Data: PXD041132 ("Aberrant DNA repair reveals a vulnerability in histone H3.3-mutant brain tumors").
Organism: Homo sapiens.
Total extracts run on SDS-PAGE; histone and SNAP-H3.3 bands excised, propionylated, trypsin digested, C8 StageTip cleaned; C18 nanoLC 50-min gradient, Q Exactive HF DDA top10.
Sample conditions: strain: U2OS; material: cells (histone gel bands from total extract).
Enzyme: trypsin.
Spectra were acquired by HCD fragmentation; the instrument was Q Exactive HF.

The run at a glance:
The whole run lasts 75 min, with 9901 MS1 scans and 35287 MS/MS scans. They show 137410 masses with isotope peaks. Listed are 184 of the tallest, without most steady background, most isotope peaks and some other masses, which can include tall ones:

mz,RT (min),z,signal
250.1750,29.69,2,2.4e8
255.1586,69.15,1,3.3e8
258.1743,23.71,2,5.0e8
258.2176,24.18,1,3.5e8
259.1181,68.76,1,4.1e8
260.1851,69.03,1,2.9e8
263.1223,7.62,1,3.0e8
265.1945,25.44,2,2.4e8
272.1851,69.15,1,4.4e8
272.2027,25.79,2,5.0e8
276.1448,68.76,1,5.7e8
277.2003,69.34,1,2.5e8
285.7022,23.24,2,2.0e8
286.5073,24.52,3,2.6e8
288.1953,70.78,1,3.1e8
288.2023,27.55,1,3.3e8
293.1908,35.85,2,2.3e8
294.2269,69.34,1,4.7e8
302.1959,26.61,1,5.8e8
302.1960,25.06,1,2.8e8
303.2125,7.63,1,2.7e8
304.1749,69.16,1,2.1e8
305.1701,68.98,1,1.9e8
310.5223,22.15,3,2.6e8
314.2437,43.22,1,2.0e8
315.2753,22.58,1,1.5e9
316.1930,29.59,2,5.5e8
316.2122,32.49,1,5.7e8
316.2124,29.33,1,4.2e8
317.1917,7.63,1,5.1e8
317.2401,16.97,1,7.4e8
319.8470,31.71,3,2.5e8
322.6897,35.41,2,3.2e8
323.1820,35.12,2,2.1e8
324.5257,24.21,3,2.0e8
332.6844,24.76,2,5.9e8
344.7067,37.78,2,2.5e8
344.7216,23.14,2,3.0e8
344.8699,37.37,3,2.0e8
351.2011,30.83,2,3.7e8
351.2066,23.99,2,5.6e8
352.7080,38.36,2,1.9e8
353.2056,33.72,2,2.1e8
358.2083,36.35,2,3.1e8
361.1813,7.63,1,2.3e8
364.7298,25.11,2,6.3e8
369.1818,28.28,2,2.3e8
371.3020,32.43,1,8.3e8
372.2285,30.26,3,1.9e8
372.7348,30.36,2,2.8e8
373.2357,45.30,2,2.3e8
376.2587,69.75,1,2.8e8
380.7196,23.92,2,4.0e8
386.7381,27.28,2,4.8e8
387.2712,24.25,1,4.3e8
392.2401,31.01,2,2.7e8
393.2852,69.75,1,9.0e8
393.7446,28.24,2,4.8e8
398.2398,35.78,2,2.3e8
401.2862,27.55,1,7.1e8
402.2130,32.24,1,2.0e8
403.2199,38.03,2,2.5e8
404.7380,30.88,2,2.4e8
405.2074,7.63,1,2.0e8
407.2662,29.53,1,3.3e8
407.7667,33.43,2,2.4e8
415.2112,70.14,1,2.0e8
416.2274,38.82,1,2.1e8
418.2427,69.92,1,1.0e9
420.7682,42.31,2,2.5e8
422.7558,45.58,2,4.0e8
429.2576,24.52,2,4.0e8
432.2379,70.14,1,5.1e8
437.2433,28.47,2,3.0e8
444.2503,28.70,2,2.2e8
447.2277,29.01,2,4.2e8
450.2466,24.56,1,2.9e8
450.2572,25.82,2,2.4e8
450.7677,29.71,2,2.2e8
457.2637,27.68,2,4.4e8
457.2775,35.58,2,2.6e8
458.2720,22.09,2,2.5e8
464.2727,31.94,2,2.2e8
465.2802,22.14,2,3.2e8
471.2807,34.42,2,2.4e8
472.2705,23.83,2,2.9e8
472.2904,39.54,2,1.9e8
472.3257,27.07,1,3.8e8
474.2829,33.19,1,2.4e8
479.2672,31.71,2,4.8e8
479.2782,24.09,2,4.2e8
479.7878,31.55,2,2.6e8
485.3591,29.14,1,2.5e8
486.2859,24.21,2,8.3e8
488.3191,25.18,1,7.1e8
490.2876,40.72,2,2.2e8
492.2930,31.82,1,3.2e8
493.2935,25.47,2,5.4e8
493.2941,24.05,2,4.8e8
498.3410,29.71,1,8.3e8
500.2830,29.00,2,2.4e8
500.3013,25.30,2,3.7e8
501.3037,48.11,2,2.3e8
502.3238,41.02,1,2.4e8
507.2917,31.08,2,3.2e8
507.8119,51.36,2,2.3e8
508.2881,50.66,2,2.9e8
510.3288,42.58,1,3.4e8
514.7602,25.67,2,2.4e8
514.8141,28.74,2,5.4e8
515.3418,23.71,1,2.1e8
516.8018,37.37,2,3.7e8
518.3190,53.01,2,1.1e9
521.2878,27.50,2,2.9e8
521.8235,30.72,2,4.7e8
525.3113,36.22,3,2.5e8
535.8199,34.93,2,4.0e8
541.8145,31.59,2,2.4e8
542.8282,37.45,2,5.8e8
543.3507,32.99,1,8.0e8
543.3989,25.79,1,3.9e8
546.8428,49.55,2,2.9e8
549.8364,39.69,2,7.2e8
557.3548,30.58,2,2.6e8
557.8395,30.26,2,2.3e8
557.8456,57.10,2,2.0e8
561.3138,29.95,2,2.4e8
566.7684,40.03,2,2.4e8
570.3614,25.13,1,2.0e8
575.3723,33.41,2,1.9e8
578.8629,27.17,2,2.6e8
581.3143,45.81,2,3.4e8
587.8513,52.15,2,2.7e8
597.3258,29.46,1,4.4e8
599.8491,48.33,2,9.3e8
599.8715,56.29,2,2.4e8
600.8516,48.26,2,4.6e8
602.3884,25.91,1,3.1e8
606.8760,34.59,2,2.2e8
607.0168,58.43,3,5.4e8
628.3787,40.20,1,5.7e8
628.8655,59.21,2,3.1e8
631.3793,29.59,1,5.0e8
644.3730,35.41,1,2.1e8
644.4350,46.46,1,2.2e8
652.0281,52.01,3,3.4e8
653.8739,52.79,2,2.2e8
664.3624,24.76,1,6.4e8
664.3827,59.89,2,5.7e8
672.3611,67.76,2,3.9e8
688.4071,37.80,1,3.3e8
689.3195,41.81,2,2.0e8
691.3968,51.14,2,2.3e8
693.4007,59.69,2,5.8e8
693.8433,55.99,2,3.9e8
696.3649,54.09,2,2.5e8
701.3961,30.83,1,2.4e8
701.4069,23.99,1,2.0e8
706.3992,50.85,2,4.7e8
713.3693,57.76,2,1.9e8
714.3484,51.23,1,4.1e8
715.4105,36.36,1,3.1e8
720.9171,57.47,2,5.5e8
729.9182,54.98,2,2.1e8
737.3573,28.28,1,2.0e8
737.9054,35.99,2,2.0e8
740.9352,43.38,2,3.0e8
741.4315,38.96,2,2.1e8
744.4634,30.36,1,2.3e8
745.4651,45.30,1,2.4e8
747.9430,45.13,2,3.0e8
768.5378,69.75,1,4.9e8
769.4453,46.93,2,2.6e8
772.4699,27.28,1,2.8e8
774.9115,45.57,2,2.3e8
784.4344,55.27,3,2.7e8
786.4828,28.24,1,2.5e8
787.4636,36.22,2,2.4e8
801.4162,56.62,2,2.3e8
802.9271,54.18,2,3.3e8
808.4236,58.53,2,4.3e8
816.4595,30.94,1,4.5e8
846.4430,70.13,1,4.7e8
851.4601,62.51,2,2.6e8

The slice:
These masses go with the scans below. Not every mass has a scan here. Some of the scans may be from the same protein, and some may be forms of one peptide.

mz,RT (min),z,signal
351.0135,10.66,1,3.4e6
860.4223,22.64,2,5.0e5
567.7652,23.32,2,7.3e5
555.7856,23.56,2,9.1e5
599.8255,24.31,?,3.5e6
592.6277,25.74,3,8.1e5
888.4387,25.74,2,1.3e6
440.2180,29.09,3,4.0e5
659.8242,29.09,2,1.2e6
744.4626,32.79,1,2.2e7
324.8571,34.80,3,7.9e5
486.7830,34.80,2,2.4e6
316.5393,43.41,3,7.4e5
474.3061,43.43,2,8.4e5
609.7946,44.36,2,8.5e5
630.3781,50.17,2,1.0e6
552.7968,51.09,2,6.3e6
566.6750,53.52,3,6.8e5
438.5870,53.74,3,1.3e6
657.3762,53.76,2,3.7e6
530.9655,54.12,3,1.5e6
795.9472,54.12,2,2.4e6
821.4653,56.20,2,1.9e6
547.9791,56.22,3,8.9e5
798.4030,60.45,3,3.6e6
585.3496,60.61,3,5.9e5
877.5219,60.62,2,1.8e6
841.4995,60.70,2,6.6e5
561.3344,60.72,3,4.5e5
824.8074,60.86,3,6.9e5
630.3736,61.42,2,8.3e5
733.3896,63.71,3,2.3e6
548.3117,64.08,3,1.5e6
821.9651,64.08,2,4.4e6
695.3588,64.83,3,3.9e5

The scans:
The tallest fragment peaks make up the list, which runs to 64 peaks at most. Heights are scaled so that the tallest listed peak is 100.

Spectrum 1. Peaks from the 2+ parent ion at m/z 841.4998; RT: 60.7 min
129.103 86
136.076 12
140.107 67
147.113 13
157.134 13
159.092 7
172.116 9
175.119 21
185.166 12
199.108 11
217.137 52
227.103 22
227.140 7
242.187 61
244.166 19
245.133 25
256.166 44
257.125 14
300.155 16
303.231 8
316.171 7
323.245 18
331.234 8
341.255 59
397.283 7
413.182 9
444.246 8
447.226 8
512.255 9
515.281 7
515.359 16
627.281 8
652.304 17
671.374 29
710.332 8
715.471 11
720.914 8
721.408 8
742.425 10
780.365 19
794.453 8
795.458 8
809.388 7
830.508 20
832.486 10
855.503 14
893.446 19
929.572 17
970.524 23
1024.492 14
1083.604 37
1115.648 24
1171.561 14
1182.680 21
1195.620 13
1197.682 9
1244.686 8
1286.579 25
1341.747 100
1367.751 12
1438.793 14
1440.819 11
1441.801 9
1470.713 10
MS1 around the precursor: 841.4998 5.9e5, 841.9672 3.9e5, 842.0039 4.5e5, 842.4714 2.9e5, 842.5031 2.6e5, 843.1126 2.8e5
ID: LKVPEWVDTVK[Propionyl]LAK (90%)
Source protein: Small ribosomal subunit protein eS19 (RPS19, P39019)
Peaks accounted for:
- 129.103: y1-18
- 147.113: y1
- 159.092: imm W
- 242.187: b2
- 323.245: b3-18
- 331.234: y3
- 341.255: b3
- 397.283: internal VK[Propionyl]L
- 413.182: internal PEW
- 512.255: internal VPEW
- 515.359: y4
- 627.281: internal PEWVD
- 671.374: y11^2+
- 715.471: y6
- 720.914: y12^2+
- 830.508: y7
- 832.486: parent-18^2+
- 929.572: y8
- 1115.648: y9
- 1244.686: y10
- 1341.747: y11
- 1440.819: y12

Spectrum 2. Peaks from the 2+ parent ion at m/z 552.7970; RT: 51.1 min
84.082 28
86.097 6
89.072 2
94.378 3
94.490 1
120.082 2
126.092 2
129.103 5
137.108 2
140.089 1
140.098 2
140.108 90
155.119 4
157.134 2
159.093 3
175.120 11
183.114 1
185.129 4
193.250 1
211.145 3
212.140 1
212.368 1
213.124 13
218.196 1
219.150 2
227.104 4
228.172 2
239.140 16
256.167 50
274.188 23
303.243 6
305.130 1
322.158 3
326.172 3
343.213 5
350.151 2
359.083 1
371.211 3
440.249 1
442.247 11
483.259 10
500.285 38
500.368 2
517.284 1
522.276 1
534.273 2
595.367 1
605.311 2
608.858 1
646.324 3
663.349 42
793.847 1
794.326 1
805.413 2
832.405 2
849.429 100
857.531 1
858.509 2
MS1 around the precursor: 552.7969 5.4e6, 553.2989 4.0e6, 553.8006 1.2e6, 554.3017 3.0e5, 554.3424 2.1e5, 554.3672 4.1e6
ID: AK[Propionyl]WYPEVR (90%)
Source protein: Ras-related C3 botulinum toxin substrate 1 (RAC1, P63000) (or a close relative)
Peaks accounted for:
- 159.093: imm W
- 175.120: y1
- 227.104: internal PE
- 228.172: a2
- 239.140: b2-17
- 256.167: b2
- 274.188: y2
- 322.158: internal WY-28
- 326.172: internal PEV
- 343.213: internal K[Propionyl]W-28
- 350.151: internal WY
- 371.211: internal K[Propionyl]W
- 442.247: b3
- 483.259: y4-17
- 500.285: y4
- 517.284: y7^2+
- 534.273: internal K[Propionyl]WY
- 605.311: b4
- 646.324: y5-17
- 663.349: y5
- 832.405: y6-17
- 849.429: y6

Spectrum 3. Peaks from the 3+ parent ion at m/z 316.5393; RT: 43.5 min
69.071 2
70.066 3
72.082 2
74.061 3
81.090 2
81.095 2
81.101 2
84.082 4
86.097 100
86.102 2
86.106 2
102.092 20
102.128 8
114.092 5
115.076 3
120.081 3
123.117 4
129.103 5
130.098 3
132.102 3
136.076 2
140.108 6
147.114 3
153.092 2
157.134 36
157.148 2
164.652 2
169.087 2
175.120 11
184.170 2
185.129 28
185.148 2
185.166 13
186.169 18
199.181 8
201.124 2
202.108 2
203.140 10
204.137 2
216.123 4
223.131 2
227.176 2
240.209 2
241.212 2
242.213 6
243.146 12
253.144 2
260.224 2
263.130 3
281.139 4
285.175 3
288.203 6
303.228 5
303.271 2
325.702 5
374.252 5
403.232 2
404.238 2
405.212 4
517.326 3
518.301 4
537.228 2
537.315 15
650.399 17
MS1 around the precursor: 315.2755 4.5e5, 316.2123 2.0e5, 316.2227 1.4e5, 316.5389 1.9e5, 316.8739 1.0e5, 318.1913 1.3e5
ID: LAILYAKR (95%)
Source protein: Hsc70-interacting protein (ST13, P50502) (or a close relative)
Peaks accounted for:
- 84.082: imm K-17
- 86.097: imm L/I
- 136.076: imm Y
- 157.134: a2
- 175.120: y1
- 185.129: b2
- 199.181: internal IL-28
- 227.176: internal IL
- 325.702: y5^2+
- 374.252: y3
- 537.315: y4
- 650.399: y5

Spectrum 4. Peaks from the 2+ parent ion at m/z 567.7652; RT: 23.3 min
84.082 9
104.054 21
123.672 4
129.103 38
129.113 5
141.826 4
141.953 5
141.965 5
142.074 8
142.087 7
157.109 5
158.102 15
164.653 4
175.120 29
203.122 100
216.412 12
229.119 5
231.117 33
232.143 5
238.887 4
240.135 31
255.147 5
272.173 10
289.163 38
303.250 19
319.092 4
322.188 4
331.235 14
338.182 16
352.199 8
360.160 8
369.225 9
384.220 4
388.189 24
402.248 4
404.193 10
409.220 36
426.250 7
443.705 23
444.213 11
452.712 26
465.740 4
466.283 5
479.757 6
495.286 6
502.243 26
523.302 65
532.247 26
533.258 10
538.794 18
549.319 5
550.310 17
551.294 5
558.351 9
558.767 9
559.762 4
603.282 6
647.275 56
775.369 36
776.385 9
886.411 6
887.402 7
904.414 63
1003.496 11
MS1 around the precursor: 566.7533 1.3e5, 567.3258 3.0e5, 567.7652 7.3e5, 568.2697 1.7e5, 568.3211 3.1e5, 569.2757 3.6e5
ID: MVEKDQDGGR (99%)
Source protein: Small ribosomal subunit protein eS19 (RPS19, P39019)
Peaks accounted for:
- 84.082: imm K-17
- 104.054: imm M
- 129.113: imm R
- 157.109: y1-18
- 175.120: y1
- 203.122: a2
- 229.119: internal VE
- 231.117: b2
- 232.143: y2
- 289.163: y3
- 360.160: b3
- 388.189: y7^2+
- 404.193: y4
- 443.705: y8-18^2+
- 452.712: y8^2+
- 502.243: y9^2+
- 532.247: y5
- 558.767: parent-18^2+
- 603.282: b5
- 647.275: y6
- 775.369: y7
- 886.411: y8-18
- 904.414: y8
- 1003.496: y9

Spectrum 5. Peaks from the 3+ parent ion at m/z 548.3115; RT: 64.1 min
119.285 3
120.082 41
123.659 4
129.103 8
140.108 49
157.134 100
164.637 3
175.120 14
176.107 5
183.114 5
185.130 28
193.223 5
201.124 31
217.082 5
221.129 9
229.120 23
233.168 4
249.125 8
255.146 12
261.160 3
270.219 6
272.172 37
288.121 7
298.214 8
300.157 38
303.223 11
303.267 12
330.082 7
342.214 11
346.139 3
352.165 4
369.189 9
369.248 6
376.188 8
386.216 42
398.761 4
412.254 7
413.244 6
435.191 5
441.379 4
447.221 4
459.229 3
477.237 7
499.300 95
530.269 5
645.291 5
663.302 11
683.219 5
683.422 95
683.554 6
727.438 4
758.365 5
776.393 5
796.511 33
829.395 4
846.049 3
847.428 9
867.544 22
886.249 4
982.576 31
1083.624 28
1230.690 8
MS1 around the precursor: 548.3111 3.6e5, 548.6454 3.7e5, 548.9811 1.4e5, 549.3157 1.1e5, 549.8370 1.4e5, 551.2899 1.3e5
ID: AIDLFTDAIK[Propionyl]LNPR (90%)
Source protein: Hsc70-interacting protein (ST13, P50502) (or a close relative)
Peaks accounted for:
- 120.082: imm F
- 157.134: a2
- 175.120: y1
- 185.130: b2
- 201.124: internal ID-28
- 217.082: internal TD
- 221.129: internal FT-28
- 229.120: internal ID
- 233.168: internal LF-28
- 249.125: internal FT
- 255.146: y2-17
- 261.160: internal LF
- 270.219: internal IK[Propionyl]-28
- 272.172: y2
- 288.121: internal TDA
- 298.214: internal IK[Propionyl]
- 300.157: b3
- 342.214: y5^2+
- 369.189: y3-17
- 376.188: internal DLF
- 386.216: y3
- 398.761: y6^2+
- 413.244: b4
- 435.191: internal FTDA
- 477.237: internal DLFT
- 499.300: y4
- 683.422: y5
- 758.365: b7-18
- 776.393: b7
- 796.511: y6
- 847.428: b8
- 867.544: y7
- 982.576: y8
- 1083.624: y9
- 1230.690: y10

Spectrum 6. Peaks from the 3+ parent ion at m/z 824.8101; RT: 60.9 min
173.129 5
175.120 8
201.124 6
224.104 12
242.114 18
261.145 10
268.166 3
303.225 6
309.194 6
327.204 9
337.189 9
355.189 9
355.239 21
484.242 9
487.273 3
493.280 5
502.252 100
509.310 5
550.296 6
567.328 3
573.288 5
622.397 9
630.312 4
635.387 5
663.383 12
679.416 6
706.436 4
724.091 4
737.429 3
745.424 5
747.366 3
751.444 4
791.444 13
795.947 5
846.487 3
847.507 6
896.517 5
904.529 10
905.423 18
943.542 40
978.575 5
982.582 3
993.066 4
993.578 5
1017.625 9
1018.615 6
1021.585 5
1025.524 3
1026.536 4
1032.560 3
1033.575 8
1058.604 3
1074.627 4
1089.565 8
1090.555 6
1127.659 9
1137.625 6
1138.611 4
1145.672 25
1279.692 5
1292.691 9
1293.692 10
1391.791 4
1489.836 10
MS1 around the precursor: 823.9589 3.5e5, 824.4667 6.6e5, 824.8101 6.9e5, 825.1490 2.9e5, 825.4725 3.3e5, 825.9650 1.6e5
ID: MGLKGPLK[Propionyl]TPIAAGHPSMNLLLR at M+1 (40%)
Source protein: Isocitrate dehydrogenase [NAD] subunit alpha, mitochondrial (IDH3A, P50213), if the peptide is right
Peaks accounted for:
- 175.120: y1
- 487.273: b5
- 724.091: y20^3+
- 745.424: y14^2+
- 795.947: y15^2+
- 846.487: y7
- 943.542: y8
- 982.582: b9
- 993.066: y18^2+
- 1021.585: y19^2+
- 1137.625: y10
- 1279.692: y12
- 1391.791: b14
- 1489.836: y14

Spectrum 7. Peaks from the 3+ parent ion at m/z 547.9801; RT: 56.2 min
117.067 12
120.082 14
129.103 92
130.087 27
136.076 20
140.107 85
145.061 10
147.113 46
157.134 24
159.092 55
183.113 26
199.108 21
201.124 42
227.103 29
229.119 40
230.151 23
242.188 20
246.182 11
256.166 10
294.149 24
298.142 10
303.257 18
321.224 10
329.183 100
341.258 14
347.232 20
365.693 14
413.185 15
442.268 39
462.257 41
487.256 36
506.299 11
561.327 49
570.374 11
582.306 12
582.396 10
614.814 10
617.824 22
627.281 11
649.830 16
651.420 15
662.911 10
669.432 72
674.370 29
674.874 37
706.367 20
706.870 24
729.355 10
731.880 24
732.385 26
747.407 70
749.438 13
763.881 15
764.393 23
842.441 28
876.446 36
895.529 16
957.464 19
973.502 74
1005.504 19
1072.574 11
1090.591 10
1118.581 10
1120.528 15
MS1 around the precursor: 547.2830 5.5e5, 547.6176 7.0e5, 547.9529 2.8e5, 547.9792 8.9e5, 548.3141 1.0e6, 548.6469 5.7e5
ID: SGK[Propionyl]LKVPEWVDTVK (90%)
Source protein: Small ribosomal subunit protein eS19 (RPS19, P39019)
Peaks accounted for:
- 117.067: a2
- 129.103: y1-18
- 130.087: y1-17
- 145.061: b2
- 147.113: y1
- 159.092: imm W
- 183.113: internal TV-18
- 199.108: internal PE-28
- 201.124: internal TV
- 227.103: internal PE
- 242.188: internal LK
- 246.182: y2
- 329.183: b3
- 341.258: internal LKV
- 347.232: y3
- 365.693: y6-17^2+
- 413.185: internal PEW
- 442.268: b4
- 462.257: y4
- 487.256: y8^2+
- 561.327: y5
- 627.281: internal PEWVD
- 651.420: b6-18
- 669.432: b6
- 747.407: y6
- 749.438: y12^2+
- 876.446: y7
- 895.529: b8
- 973.502: y8
- 1072.574: y9

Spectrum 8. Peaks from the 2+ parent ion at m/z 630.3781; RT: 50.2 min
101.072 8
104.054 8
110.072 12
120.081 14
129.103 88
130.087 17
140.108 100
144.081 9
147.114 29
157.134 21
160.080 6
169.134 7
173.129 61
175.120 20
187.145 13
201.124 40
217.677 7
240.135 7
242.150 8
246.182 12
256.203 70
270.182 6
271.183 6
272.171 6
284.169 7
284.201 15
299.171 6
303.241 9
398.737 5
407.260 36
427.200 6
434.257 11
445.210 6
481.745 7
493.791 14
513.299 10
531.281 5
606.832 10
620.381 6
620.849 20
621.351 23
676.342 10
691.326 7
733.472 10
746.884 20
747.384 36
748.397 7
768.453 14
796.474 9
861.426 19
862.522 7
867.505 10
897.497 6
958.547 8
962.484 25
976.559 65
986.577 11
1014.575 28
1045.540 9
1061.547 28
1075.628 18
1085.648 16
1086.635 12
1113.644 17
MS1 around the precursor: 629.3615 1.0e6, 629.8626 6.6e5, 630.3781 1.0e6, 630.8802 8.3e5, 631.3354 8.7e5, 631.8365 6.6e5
ID: K[Propionyl]VNELRAFVK (90%)
Source protein: Hsc70-interacting protein (ST13, P50502) (or a close relative)
Peaks accounted for:
- 120.081: imm F
- 129.103: y1-18
- 130.087: y1-17
- 147.114: y1
- 157.134: a1
- 246.182: y2
- 256.203: a2
- 284.201: b2
- 398.737: b6^2+
- 434.257: b7^2+
- 620.381: y5
- 733.472: y6
- 796.474: b6
- 862.522: y7
- 867.505: b7
- 958.547: y8-18
- 976.559: y8
- 986.577: a8
- 1014.575: b8
- 1075.628: y9
- 1085.648: a9
- 1113.644: b9

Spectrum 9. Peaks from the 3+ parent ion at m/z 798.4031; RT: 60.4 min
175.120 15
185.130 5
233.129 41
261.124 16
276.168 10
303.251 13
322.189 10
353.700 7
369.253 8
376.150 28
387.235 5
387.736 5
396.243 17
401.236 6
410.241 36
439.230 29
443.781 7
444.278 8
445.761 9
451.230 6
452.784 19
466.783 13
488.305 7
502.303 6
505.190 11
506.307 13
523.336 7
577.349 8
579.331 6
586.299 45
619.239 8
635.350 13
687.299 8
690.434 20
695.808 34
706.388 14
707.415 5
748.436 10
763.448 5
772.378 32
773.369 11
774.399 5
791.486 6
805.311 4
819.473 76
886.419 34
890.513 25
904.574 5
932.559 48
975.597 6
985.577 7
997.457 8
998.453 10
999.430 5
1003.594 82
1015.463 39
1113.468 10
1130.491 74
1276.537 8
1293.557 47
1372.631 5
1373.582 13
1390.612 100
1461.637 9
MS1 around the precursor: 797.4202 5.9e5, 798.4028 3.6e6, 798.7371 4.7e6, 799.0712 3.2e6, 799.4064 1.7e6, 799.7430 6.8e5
ID: LAK[Propionyl]HK[Propionyl]ELAPYDENWFYTR (90%)
Source protein: Small ribosomal subunit protein eS19 (RPS19, P39019)
Peaks accounted for:
- 175.120: y1
- 185.130: b2
- 233.129: internal PY-28
- 261.124: internal PY
- 276.168: y2
- 322.189: internal K[Propionyl]H
- 369.253: b3
- 376.150: internal PYD
- 401.236: b6-18^2+
- 410.241: b6^2+
- 439.230: y3
- 451.230: internal HK[Propionyl]E
- 466.783: b7^2+
- 488.305: b4-18
- 502.303: b8^2+
- 505.190: internal PYDE
- 506.307: b4
- 577.349: internal AK[Propionyl]HK[Propionyl]
- 586.299: y4
- 619.239: internal PYDEN
- 635.350: internal K[Propionyl]HK[Propionyl]E
- 687.299: y10-17^2+
- 690.434: b5
- 695.808: y10^2+
- 772.378: y5
- 819.473: b6
- 886.419: y6
- 932.559: b7
- 975.597: a8
- 985.577: b8-18
- 997.457: y7-18
- 1003.594: b8
- 1015.463: y7
- 1113.468: y8-17
- 1130.491: y8
- 1276.537: y9-17
- 1293.557: y9
- 1373.582: y10-17
- 1390.612: y10
- 1461.637: y11

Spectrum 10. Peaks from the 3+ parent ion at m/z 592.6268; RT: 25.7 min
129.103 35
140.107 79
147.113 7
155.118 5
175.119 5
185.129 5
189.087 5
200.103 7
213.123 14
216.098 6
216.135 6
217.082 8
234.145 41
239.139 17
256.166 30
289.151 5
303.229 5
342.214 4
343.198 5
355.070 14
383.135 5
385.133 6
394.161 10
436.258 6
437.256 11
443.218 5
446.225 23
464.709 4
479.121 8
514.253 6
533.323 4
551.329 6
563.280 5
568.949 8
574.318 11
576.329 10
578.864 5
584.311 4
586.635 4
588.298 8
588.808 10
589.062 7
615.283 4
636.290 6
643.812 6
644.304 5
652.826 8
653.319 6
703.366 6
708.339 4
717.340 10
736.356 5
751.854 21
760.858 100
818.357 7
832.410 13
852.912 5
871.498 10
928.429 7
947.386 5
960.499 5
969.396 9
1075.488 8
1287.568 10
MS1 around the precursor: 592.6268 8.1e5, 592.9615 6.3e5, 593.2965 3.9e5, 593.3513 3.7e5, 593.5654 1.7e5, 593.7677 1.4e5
ID: AK[Propionyl]SEENTKEEKPDSK (90%)
Source protein: Hsc70-interacting protein (ST13, P50502) (or a close relative)
Peaks accounted for:
- 129.103: y1-18
- 147.113: y1
- 189.087: internal SE-28
- 216.098: internal NT
- 216.135: y2-18
- 217.082: internal SE
- 234.145: y2
- 239.139: b2-17
- 256.166: b2
- 343.198: b3
- 446.225: y4
- 568.949: y14^3+
- 574.318: y5
- 588.298: y10^2+
- 643.812: y11-18^2+
- 644.304: y11-17^2+
- 652.826: y11^2+
- 703.366: y6
- 708.339: y12-18^2+
- 717.340: y12^2+
- 751.854: y13-18^2+
- 760.858: y13^2+
- 832.410: y7
- 852.912: y14^2+
- 960.499: y8

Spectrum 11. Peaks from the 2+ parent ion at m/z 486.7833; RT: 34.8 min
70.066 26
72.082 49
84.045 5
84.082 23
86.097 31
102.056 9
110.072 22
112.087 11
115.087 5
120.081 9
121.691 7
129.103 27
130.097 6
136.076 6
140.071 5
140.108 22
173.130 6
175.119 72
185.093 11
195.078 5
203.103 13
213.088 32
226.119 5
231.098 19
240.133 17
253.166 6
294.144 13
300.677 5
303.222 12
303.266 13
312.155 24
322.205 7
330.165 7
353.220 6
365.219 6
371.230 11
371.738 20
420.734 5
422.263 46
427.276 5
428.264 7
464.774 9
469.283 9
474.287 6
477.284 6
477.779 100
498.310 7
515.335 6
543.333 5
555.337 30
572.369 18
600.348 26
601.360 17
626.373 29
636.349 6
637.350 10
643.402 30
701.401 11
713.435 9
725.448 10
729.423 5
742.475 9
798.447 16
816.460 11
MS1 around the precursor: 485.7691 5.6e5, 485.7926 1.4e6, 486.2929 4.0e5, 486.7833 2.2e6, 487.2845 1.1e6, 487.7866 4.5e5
ID: ETVAGALRR (90%)
Source protein: CD2 antigen cytoplasmic tail-binding protein 2 (CD2BP2, O95400)
Peaks accounted for:
- 72.082: imm V
- 84.045: imm E-18
- 86.097: imm L/I
- 102.056: a1
- 112.087: imm R-17
- 175.119: y1
- 203.103: a2
- 213.088: b2-18
- 231.098: b2
- 312.155: b3-18
- 322.205: y6^2+
- 330.165: b3
- 371.738: y7^2+
- 422.263: y8^2+
- 427.276: y3-17
- 477.779: parent-18^2+
- 498.310: y4-17
- 555.337: y5-17
- 572.369: y5
- 626.373: y6-17
- 643.402: y6
- 725.448: y7-17
- 742.475: y7
- 798.447: b8

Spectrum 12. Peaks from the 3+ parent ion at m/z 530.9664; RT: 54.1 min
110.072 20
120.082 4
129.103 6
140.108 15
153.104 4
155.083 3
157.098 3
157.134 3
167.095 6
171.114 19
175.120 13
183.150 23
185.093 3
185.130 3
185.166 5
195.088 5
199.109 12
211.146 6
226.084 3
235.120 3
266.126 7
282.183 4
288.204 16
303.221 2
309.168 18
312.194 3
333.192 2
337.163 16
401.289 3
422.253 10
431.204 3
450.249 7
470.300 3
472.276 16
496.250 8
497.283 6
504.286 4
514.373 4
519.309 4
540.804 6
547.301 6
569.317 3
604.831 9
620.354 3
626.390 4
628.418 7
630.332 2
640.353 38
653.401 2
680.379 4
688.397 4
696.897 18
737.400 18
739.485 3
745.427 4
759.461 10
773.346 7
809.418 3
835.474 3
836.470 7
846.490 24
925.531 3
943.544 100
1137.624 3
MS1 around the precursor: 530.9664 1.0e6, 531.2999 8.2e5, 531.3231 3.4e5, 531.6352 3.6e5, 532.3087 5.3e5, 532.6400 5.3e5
ID: TPIAAGHPSMNLLLR (99%)
Source protein: Isocitrate dehydrogenase [NAD] subunit alpha, mitochondrial (IDH3A, P50213)
Peaks accounted for:
- 110.072: imm H
- 157.098: internal PS-28
- 157.134: internal IA-28
- 167.095: internal GH-28
- 171.114: a2
- 175.120: y1
- 183.150: internal PI-28
- 185.093: internal PS
- 185.130: internal IA
- 195.088: internal GH
- 199.109: b2
- 211.146: internal PI
- 235.120: internal HP
- 266.126: internal AGH
- 282.183: internal PIA
- 288.204: y2
- 312.194: b3
- 337.163: internal AAGH
- 401.289: y3
- 472.276: y8^2+
- 497.283: y14^3+
- 514.373: y4
- 540.804: y9^2+
- 547.301: internal PIAAGH
- 569.317: y10^2+
- 604.831: y11^2+
- 628.418: y5
- 640.353: y12^2+
- 696.897: y13^2+
- 745.427: y14^2+
- 759.461: y6
- 846.490: y7
- 925.531: y8-18
- 943.544: y8
- 1137.624: y10

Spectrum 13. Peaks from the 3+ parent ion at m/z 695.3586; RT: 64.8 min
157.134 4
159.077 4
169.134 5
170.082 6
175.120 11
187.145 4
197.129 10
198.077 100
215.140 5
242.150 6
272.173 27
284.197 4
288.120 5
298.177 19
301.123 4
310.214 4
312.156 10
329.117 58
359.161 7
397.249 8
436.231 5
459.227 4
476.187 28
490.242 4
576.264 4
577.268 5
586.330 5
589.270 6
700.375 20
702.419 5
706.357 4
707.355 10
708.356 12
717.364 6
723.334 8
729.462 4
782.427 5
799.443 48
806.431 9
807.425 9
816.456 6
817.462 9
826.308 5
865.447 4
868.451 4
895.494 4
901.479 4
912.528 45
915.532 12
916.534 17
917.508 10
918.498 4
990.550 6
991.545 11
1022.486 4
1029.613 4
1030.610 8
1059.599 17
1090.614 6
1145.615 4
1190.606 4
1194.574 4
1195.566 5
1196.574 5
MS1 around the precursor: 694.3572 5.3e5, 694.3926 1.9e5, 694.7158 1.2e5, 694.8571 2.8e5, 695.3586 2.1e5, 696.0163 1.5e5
ID: no reliable match

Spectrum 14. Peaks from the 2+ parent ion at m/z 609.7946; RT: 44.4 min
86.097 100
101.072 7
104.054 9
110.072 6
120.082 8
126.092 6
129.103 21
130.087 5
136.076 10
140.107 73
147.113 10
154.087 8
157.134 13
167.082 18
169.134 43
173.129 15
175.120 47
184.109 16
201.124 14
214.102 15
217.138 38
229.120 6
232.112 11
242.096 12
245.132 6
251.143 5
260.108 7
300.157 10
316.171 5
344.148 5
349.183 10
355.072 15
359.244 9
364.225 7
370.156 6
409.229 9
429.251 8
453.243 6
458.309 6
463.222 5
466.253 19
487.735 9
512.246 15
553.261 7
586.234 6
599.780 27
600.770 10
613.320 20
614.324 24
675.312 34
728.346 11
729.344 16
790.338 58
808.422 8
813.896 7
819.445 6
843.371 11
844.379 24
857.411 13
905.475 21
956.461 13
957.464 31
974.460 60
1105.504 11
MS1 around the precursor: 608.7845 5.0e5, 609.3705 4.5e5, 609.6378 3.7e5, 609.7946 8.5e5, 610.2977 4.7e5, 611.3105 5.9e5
ID: LMK[Propionyl]DYYSSR (90%)
Source protein: Protein CMSS1 (CMSS1, Q9BQ75)
Peaks accounted for:
- 86.097: imm L/I
- 104.054: imm M
- 136.076: imm Y
- 175.120: y1
- 217.138: a2
- 245.132: b2
- 349.183: y3
- 429.251: b3
- 463.222: internal K[Propionyl]DY
- 487.735: y7^2+
- 512.246: y4
- 553.261: y8^2+
- 675.312: y5
- 790.338: y6
- 974.460: y7
- 1105.504: y8

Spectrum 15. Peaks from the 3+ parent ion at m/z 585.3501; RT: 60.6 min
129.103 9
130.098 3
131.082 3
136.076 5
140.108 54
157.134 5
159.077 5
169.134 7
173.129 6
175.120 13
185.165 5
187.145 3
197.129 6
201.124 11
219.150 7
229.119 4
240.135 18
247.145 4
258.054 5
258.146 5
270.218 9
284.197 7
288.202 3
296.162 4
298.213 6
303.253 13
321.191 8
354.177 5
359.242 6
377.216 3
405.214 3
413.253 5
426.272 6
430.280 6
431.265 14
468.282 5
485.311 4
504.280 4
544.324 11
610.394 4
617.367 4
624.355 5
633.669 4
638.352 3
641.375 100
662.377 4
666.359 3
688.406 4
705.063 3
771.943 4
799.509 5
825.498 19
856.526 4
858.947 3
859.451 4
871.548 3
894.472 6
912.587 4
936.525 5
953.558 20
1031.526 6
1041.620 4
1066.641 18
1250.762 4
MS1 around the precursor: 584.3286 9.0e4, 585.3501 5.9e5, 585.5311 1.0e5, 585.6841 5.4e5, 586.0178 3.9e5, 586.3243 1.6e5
ID: ASVFVK[Propionyl]LQK[Propionyl]PNAAIR (90%)
Source protein: Hsc70-interacting protein (ST13, P50502) (or a close relative)
Peaks accounted for:
- 131.082: a2
- 159.077: b2
- 175.120: y1
- 219.150: internal VF-28
- 240.135: b3-18
- 247.145: internal VF
- 258.146: b3
- 270.218: internal K[Propionyl]L-28
- 284.197: internal VK[Propionyl]
- 288.202: y2
- 298.213: internal K[Propionyl]L
- 321.191: y6^2+
- 354.177: internal PNAA
- 359.242: y3
- 405.214: b4
- 413.253: y7^2+
- 426.272: internal K[Propionyl]LQ
- 430.280: y4
- 431.265: internal FVK[Propionyl]
- 504.280: b5
- 544.324: y5
- 610.394: internal K[Propionyl]LQK[Propionyl]
- 617.367: y10-17^2+
- 624.355: y6-17
- 641.375: y6
- 688.406: b6
- 825.498: y7
- 936.525: y8-17
- 953.558: y8
- 1066.641: y9
- 1250.762: y10

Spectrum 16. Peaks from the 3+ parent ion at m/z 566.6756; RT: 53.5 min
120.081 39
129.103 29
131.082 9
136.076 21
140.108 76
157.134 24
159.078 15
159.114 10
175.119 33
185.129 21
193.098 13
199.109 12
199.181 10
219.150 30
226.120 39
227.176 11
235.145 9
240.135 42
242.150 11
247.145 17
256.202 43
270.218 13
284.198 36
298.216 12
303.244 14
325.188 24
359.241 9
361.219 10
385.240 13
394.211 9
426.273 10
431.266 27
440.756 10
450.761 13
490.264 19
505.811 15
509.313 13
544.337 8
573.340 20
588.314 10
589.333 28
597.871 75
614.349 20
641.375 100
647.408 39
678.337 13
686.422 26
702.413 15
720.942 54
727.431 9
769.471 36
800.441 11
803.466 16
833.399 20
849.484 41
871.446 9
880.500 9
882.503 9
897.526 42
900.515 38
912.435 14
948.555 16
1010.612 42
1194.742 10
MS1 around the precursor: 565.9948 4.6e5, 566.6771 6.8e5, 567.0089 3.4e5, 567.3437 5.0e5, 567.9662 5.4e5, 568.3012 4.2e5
Against scan 15, the neutral mass is about 56.02 Da lighter. Shared peaks include scan 15's b2, y1, y3 and y6. Moved by the same mass, divided by the ion's charge: that scan's y7 to 769.471, y7^2+ to 385.240, y8 to 897.526, y9 to 1010.612, y10 to 1194.742.
ID: ASVFVK[Propionyl]LQKPNAAIR (90%)
Source protein: Hsc70-interacting protein (ST13, P50502) (or a close relative)
Peaks accounted for:
- 120.081: imm F
- 131.082: a2
- 159.078: b2
- 175.119: y1
- 240.135: b3-18
- 359.241: y3
- 385.240: y7^2+
- 426.273: internal K[Propionyl]LQ
- 431.266: internal FVK[Propionyl]
- 440.756: y8-17^2+
- 505.811: y9^2+
- 597.871: y10^2+
- 641.375: y6
- 647.408: y11^2+
- 720.942: y12^2+
- 769.471: y7
- 880.500: y8-17
- 897.526: y8
- 1010.612: y9
- 1194.742: y10

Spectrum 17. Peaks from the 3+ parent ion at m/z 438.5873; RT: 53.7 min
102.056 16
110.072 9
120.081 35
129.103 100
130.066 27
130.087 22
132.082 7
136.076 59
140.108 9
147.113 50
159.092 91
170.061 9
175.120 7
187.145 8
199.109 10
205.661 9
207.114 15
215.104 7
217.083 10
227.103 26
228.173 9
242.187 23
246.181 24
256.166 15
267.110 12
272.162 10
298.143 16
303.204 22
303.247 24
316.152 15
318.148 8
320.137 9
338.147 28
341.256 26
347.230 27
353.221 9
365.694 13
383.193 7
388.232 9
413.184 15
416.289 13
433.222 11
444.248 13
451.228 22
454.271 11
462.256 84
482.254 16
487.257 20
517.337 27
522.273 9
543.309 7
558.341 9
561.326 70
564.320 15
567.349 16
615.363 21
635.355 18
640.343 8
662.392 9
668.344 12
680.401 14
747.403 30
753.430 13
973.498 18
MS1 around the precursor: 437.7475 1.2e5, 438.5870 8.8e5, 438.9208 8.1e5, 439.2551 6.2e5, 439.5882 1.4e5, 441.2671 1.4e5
Relative to scan 7, the neutral mass is about 328.18 Da lighter. Recurring here: scan 7's y1, y2, y3, y4, y5, y6, y8 and y8^2+. Moved by the same mass: that scan's b6 to 341.256 (b3 here), b8 to 567.349 (b5 here).
ID: LKVPEWVDTVK (99%)
Source protein: Small ribosomal subunit protein eS19 (RPS19, P39019)
Peaks accounted for:
- 102.056: imm E
- 129.103: y1-18
- 130.087: y1-17
- 147.113: y1
- 159.092: imm W
- 199.109: internal PE-28
- 215.104: internal VD
- 217.083: internal DT
- 227.103: internal PE
- 228.173: y2-18
- 242.187: b2
- 246.181: y2
- 272.162: y5-18^2+
- 298.143: internal VDT-18
- 316.152: internal VDT
- 341.256: b3
- 347.230: y3
- 365.694: y6-17^2+
- 413.184: internal PEW
- 444.248: y4-18
- 462.256: y4
- 487.257: y8^2+
- 543.309: y5-18
- 561.326: y5
- 567.349: b5
- 747.403: y6
- 753.430: b6
- 973.498: y8

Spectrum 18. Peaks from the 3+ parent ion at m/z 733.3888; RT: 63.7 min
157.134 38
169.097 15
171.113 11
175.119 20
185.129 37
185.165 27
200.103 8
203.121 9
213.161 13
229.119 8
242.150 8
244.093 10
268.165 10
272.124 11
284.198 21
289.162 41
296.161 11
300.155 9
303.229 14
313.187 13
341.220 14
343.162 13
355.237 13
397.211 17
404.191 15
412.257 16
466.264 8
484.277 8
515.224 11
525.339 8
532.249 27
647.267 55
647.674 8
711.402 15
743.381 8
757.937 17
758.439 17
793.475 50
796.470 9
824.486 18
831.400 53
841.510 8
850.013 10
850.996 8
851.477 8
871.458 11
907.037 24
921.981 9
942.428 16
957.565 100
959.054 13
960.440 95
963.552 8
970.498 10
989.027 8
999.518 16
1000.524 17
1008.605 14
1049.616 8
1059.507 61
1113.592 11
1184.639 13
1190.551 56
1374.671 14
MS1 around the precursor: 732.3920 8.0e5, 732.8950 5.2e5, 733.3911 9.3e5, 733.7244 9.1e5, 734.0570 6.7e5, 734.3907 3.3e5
Relative to scan 4, the neutral mass is about 1063.63 Da heavier. Recurring here: that scan's y1, y3, y4, y5 and y6.
ID: VLQALEGLK[Propionyl]MVEK[Propionyl]DQDGGR (90%)
Source protein: Small ribosomal subunit protein eS19 (RPS19, P39019)
Peaks accounted for:
- 157.134: internal AL-28
- 171.113: internal GL
- 175.119: y1
- 185.129: internal AL
- 185.165: a2
- 200.103: internal QA
- 213.161: b2
- 229.119: internal VE
- 242.150: internal LQ
- 244.093: internal DQ
- 289.162: y3
- 300.155: internal K[Propionyl]D
- 313.187: internal LQA
- 341.220: b3
- 355.237: internal GLK[Propionyl]
- 404.191: y4
- 412.257: b4
- 484.277: internal EGLK[Propionyl]
- 515.224: y5-17
- 525.339: b5
- 532.249: y5
- 647.267: y6
- 711.402: b7
- 824.486: b8
- 831.400: y7
- 942.428: y8-18
- 960.440: y8
- 1008.605: b9
- 1059.507: y9
- 1190.551: y10
- 1374.671: y11

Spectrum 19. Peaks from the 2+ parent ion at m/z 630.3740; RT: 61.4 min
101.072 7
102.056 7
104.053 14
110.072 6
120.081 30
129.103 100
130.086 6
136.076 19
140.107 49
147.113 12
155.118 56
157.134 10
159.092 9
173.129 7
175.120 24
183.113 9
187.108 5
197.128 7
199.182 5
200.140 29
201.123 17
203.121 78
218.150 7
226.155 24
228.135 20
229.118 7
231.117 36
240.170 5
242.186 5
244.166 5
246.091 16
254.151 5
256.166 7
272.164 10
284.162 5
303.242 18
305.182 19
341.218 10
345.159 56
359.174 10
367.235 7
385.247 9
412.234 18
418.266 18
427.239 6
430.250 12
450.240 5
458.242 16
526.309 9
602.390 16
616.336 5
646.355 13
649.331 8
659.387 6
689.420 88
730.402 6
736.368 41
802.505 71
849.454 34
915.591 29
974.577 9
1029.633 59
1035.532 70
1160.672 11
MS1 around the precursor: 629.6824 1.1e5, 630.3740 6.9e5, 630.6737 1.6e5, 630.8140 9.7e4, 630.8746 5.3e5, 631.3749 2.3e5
ID: VMNLISK[Propionyl]LSAK (90%)
Source protein: Hsc70-interacting protein (ST13, P50502) (or a close relative)
Peaks accounted for:
- 104.053: imm M
- 129.103: y1-18
- 130.086: y1-17
- 147.113: y1
- 200.140: y2-18
- 201.123: y2-17
- 203.121: a2
- 218.150: y2
- 228.135: internal NL
- 231.117: b2
- 246.091: internal MN
- 305.182: y3
- 341.218: internal NLI
- 345.159: b3
- 359.174: internal MNL
- 367.235: internal ISK[Propionyl]-18
- 385.247: internal ISK[Propionyl]
- 418.266: y4
- 430.250: a4
- 458.242: b4
- 602.390: y5
- 689.420: y6
- 802.505: y7
- 915.591: y8
- 1029.633: y9
- 1160.672: y10

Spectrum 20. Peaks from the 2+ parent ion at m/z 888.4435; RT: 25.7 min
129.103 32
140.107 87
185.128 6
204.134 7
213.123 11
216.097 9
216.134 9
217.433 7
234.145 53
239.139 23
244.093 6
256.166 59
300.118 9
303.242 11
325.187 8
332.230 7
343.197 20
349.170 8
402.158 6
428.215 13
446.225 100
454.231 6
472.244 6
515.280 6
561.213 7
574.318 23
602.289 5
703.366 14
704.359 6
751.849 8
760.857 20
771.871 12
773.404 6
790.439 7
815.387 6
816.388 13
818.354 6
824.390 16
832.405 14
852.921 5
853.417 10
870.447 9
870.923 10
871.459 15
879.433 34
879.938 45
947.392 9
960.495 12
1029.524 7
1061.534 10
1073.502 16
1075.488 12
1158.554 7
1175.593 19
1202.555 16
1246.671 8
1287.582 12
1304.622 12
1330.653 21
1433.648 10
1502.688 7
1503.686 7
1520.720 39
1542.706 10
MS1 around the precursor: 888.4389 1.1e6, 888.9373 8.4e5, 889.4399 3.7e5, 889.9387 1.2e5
The same neutral mass as scan 10, in a different charge state and at about the same time. Recurring here: scan 10's y2, y4, y5, y6, y7, y8, y13^2+ and y14^2+.
ID: AK[Propionyl]SEENTKEEKPDSK (90%)
Source protein: Hsc70-interacting protein (ST13, P50502) (or a close relative)
Peaks accounted for:
- 129.103: y1-18
- 216.097: internal NT
- 216.134: y2-18
- 234.145: y2
- 239.139: b2-17
- 244.093: internal EN
- 256.166: b2
- 300.118: internal PDS
- 325.187: b3-18
- 343.197: b3
- 349.170: y3
- 428.215: y4-18
- 446.225: y4
- 454.231: b4-18
- 472.244: b4
- 515.280: internal KEEK
- 574.318: y5
- 703.366: y6
- 751.849: y13-18^2+
- 760.857: y13^2+
- 771.871: b13^2+
- 815.387: b14^2+
- 816.388: b7
- 832.405: y7
- 852.921: y14^2+
- 853.417: y14^2+ 13C
- 879.433: parent-18^2+
- 879.938: parent-17^2+
- 960.495: y8
- 1061.534: y9
- 1073.502: b9
- 1158.554: y10-17
- 1175.593: y10
- 1202.555: b10
- 1287.582: y11-17
- 1304.622: y11
- 1330.653: b11
- 1433.648: y12
- 1502.688: y13-18
- 1503.686: y13-17
- 1520.720: y13
- 1542.706: b13

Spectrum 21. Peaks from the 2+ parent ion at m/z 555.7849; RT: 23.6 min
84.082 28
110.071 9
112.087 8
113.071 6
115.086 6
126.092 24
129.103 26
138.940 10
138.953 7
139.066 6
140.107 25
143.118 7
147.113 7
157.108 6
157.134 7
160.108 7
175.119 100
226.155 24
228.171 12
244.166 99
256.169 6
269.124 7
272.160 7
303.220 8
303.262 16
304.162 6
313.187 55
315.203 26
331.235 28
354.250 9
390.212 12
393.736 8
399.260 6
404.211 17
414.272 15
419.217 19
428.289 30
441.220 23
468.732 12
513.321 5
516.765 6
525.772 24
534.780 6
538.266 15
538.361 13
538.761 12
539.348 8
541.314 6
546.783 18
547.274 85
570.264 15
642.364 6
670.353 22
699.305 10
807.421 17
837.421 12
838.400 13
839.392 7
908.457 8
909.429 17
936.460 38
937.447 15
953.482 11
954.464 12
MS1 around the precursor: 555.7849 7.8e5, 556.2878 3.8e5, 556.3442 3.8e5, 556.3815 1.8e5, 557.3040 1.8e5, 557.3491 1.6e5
ID: K[Propionyl]AREEHER (80%); else [Propionyl]-KAREEHER (5%)
Source protein: Hsc70-interacting protein (ST13, P50502)
Fragments explained for the first candidate:
- 110.071: imm H
- 112.087: imm R-17
- 157.108: y1-18
- 157.134: a1
- 175.119: y1
- 228.171: a2
- 256.169: b2
- 304.162: y2
- 404.211: b6^2+
- 441.220: y3
- 468.732: b7^2+
- 541.314: b4
- 546.783: parent-18^2+
- 547.274: parent-17^2+
- 570.264: y4
- 670.353: b5
- 699.305: y5
- 807.421: b6
- 908.457: a7
- 909.429: y7-17
- 936.460: b7

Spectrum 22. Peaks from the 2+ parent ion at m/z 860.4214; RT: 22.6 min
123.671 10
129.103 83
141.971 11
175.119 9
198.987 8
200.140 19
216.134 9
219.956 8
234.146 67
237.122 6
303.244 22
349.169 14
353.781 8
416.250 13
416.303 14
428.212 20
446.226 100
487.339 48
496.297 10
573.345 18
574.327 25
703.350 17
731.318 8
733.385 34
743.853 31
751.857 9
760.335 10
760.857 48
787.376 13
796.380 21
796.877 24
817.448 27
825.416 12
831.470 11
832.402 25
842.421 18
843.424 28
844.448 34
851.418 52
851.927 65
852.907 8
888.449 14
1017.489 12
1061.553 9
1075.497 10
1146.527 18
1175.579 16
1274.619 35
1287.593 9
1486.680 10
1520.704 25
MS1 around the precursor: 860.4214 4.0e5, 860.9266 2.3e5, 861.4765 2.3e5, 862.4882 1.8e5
Against scan 10, the neutral mass is about 56.03 Da lighter. Recurring here: that scan's y2, y4, y5, y6, y7 and y13^2+. Shifted by that mass: scan 10's b2 to 200.140.
ID: AKSEENTKEEKPDSK (98%)
Source protein: Hsc70-interacting protein (ST13, P50502) (or a close relative)
Peaks accounted for:
- 129.103: y1-18
- 200.140: b2
- 216.134: y2-18
- 234.146: y2
- 349.169: y3
- 428.212: y4-18
- 446.226: y4
- 574.327: y5
- 703.350: y6
- 743.853: b13^2+
- 751.857: y13-18^2+
- 760.335: b7
- 760.857: y13^2+
- 787.376: b14^2+
- 832.402: y7
- 851.418: parent-18^2+
- 851.927: parent-17^2+
- 888.449: b8
- 1017.489: b9
- 1061.553: y9
- 1146.527: b10
- 1175.579: y10
- 1274.619: b11
- 1287.593: y11-17
- 1486.680: b13
- 1520.704: y13

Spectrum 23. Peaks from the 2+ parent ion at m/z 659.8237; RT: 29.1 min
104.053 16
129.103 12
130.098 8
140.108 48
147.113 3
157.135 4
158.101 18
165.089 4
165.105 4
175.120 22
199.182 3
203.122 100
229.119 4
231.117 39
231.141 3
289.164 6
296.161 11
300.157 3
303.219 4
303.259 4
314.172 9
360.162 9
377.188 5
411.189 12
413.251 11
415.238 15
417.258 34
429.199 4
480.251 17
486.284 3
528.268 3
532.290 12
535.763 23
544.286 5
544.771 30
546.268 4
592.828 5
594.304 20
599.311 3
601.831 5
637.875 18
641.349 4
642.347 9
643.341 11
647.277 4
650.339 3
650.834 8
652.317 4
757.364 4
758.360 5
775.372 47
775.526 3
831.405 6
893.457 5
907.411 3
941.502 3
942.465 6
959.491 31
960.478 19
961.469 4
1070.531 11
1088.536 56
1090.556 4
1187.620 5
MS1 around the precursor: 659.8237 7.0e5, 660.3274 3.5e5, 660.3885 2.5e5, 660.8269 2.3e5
Compared with scan 4, this peptide measures about 184.12 Da heavier. Shared peaks include scan 4's b2 and b3. Shifted by that mass, divided by the ion's charge: scan 4's y7 to 959.491 (y8 here), y7^2+ to 480.251 (y8^2+ here), y8 to 1088.536 (y9 here), y8^2+ to 544.771 (y9^2+ here), y9 to 1187.620 (y10 here).
ID: MVEK[Propionyl]DQDGGRK (90%)
Source protein: Small ribosomal subunit protein eS19 (RPS19, P39019)
Peaks accounted for:
- 104.053: imm M
- 129.103: y1-18
- 147.113: y1
- 203.122: a2
- 229.119: internal VE
- 231.117: b2
- 296.161: internal EK[Propionyl]-18
- 300.157: internal K[Propionyl]D
- 303.219: y2
- 314.172: internal EK[Propionyl]
- 360.162: b3
- 411.189: internal EK[Propionyl]D-18
- 417.258: y4
- 429.199: internal EK[Propionyl]D
- 480.251: y8^2+
- 528.268: internal VEK[Propionyl]D
- 532.290: y5
- 535.763: y9-18^2+
- 544.286: b4
- 544.771: y9^2+
- 594.304: y10^2+
- 757.364: y7-18
- 775.372: y7
- 942.465: y8-17
- 959.491: y8
- 1070.531: y9-18
- 1088.536: y9
- 1187.620: y10

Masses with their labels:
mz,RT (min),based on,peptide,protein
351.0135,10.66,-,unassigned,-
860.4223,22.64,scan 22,AKSEENTKEEKPDSK,ST13 (or a close relative)
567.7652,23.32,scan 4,MVEKDQDGGR,RPS19
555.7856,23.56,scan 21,K[Propionyl]AREEHER (site uncertain),ST13
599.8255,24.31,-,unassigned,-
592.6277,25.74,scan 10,AK[Propionyl]SEENTKEEKPDSK,ST13 (or a close relative)
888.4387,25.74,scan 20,AK[Propionyl]SEENTKEEKPDSK,ST13 (or a close relative)
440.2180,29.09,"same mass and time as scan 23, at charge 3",MVEK[Propionyl]DQDGGRK,RPS19
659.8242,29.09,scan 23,MVEK[Propionyl]DQDGGRK,RPS19
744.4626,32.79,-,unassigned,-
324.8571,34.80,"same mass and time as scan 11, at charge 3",ETVAGALRR,CD2BP2
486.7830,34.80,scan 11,ETVAGALRR,CD2BP2
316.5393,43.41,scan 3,LAILYAKR,ST13 (or a close relative)
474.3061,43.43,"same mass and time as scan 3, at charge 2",LAILYAKR,ST13 (or a close relative)
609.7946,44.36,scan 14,LMK[Propionyl]DYYSSR,CMSS1
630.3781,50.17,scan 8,K[Propionyl]VNELRAFVK,ST13 (or a close relative)
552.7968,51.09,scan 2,AK[Propionyl]WYPEVR,RAC1 (or a close relative)
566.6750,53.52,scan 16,ASVFVK[Propionyl]LQKPNAAIR,ST13 (or a close relative)
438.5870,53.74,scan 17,LKVPEWVDTVK,RPS19
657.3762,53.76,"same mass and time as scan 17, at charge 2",LKVPEWVDTVK,RPS19
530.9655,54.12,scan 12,TPIAAGHPSMNLLLR,IDH3A
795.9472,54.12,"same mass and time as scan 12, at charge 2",TPIAAGHPSMNLLLR,IDH3A
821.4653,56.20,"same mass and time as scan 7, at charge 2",SGK[Propionyl]LKVPEWVDTVK,RPS19
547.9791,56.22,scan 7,SGK[Propionyl]LKVPEWVDTVK,RPS19
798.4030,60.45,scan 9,LAK[Propionyl]HK[Propionyl]ELAPYDENWFYTR,RPS19
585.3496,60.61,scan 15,ASVFVK[Propionyl]LQK[Propionyl]PNAAIR,ST13 (or a close relative)
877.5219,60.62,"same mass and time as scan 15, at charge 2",ASVFVK[Propionyl]LQK[Propionyl]PNAAIR,ST13 (or a close relative)
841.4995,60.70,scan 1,LKVPEWVDTVK[Propionyl]LAK,RPS19
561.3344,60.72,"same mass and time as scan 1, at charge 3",LKVPEWVDTVK[Propionyl]LAK,RPS19
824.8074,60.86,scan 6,MGLKGPLK[Propionyl]TPIAAGHPSMNLLLR at M+1 (only a guess),"IDH3A, if the peptide is right"
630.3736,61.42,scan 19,VMNLISK[Propionyl]LSAK,ST13 (or a close relative)
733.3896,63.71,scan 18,VLQALEGLK[Propionyl]MVEK[Propionyl]DQDGGR,RPS19
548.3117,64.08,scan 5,AIDLFTDAIK[Propionyl]LNPR,ST13 (or a close relative)
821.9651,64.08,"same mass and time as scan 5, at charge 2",AIDLFTDAIK[Propionyl]LNPR,ST13 (or a close relative)
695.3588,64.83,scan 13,unassigned,-

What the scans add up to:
- Scans 1, 4, 7, 9, 17, 18 and 23: 7 peptides of Small ribosomal subunit protein eS19 (RPS19, P39019). These scans cover residues 25-56 and 103-122 of its 145 residues.
- Scans 3, 5, 8, 10, 15, 16, 19, 20, 21 and 22: 7 peptides of Hsc70-interacting protein (ST13, P50502). These scans cover residues 5-14, 49-63, 133-169, 256-263 and 354-364 of its 369 residues. 6 of the peptides could also come from a close relative.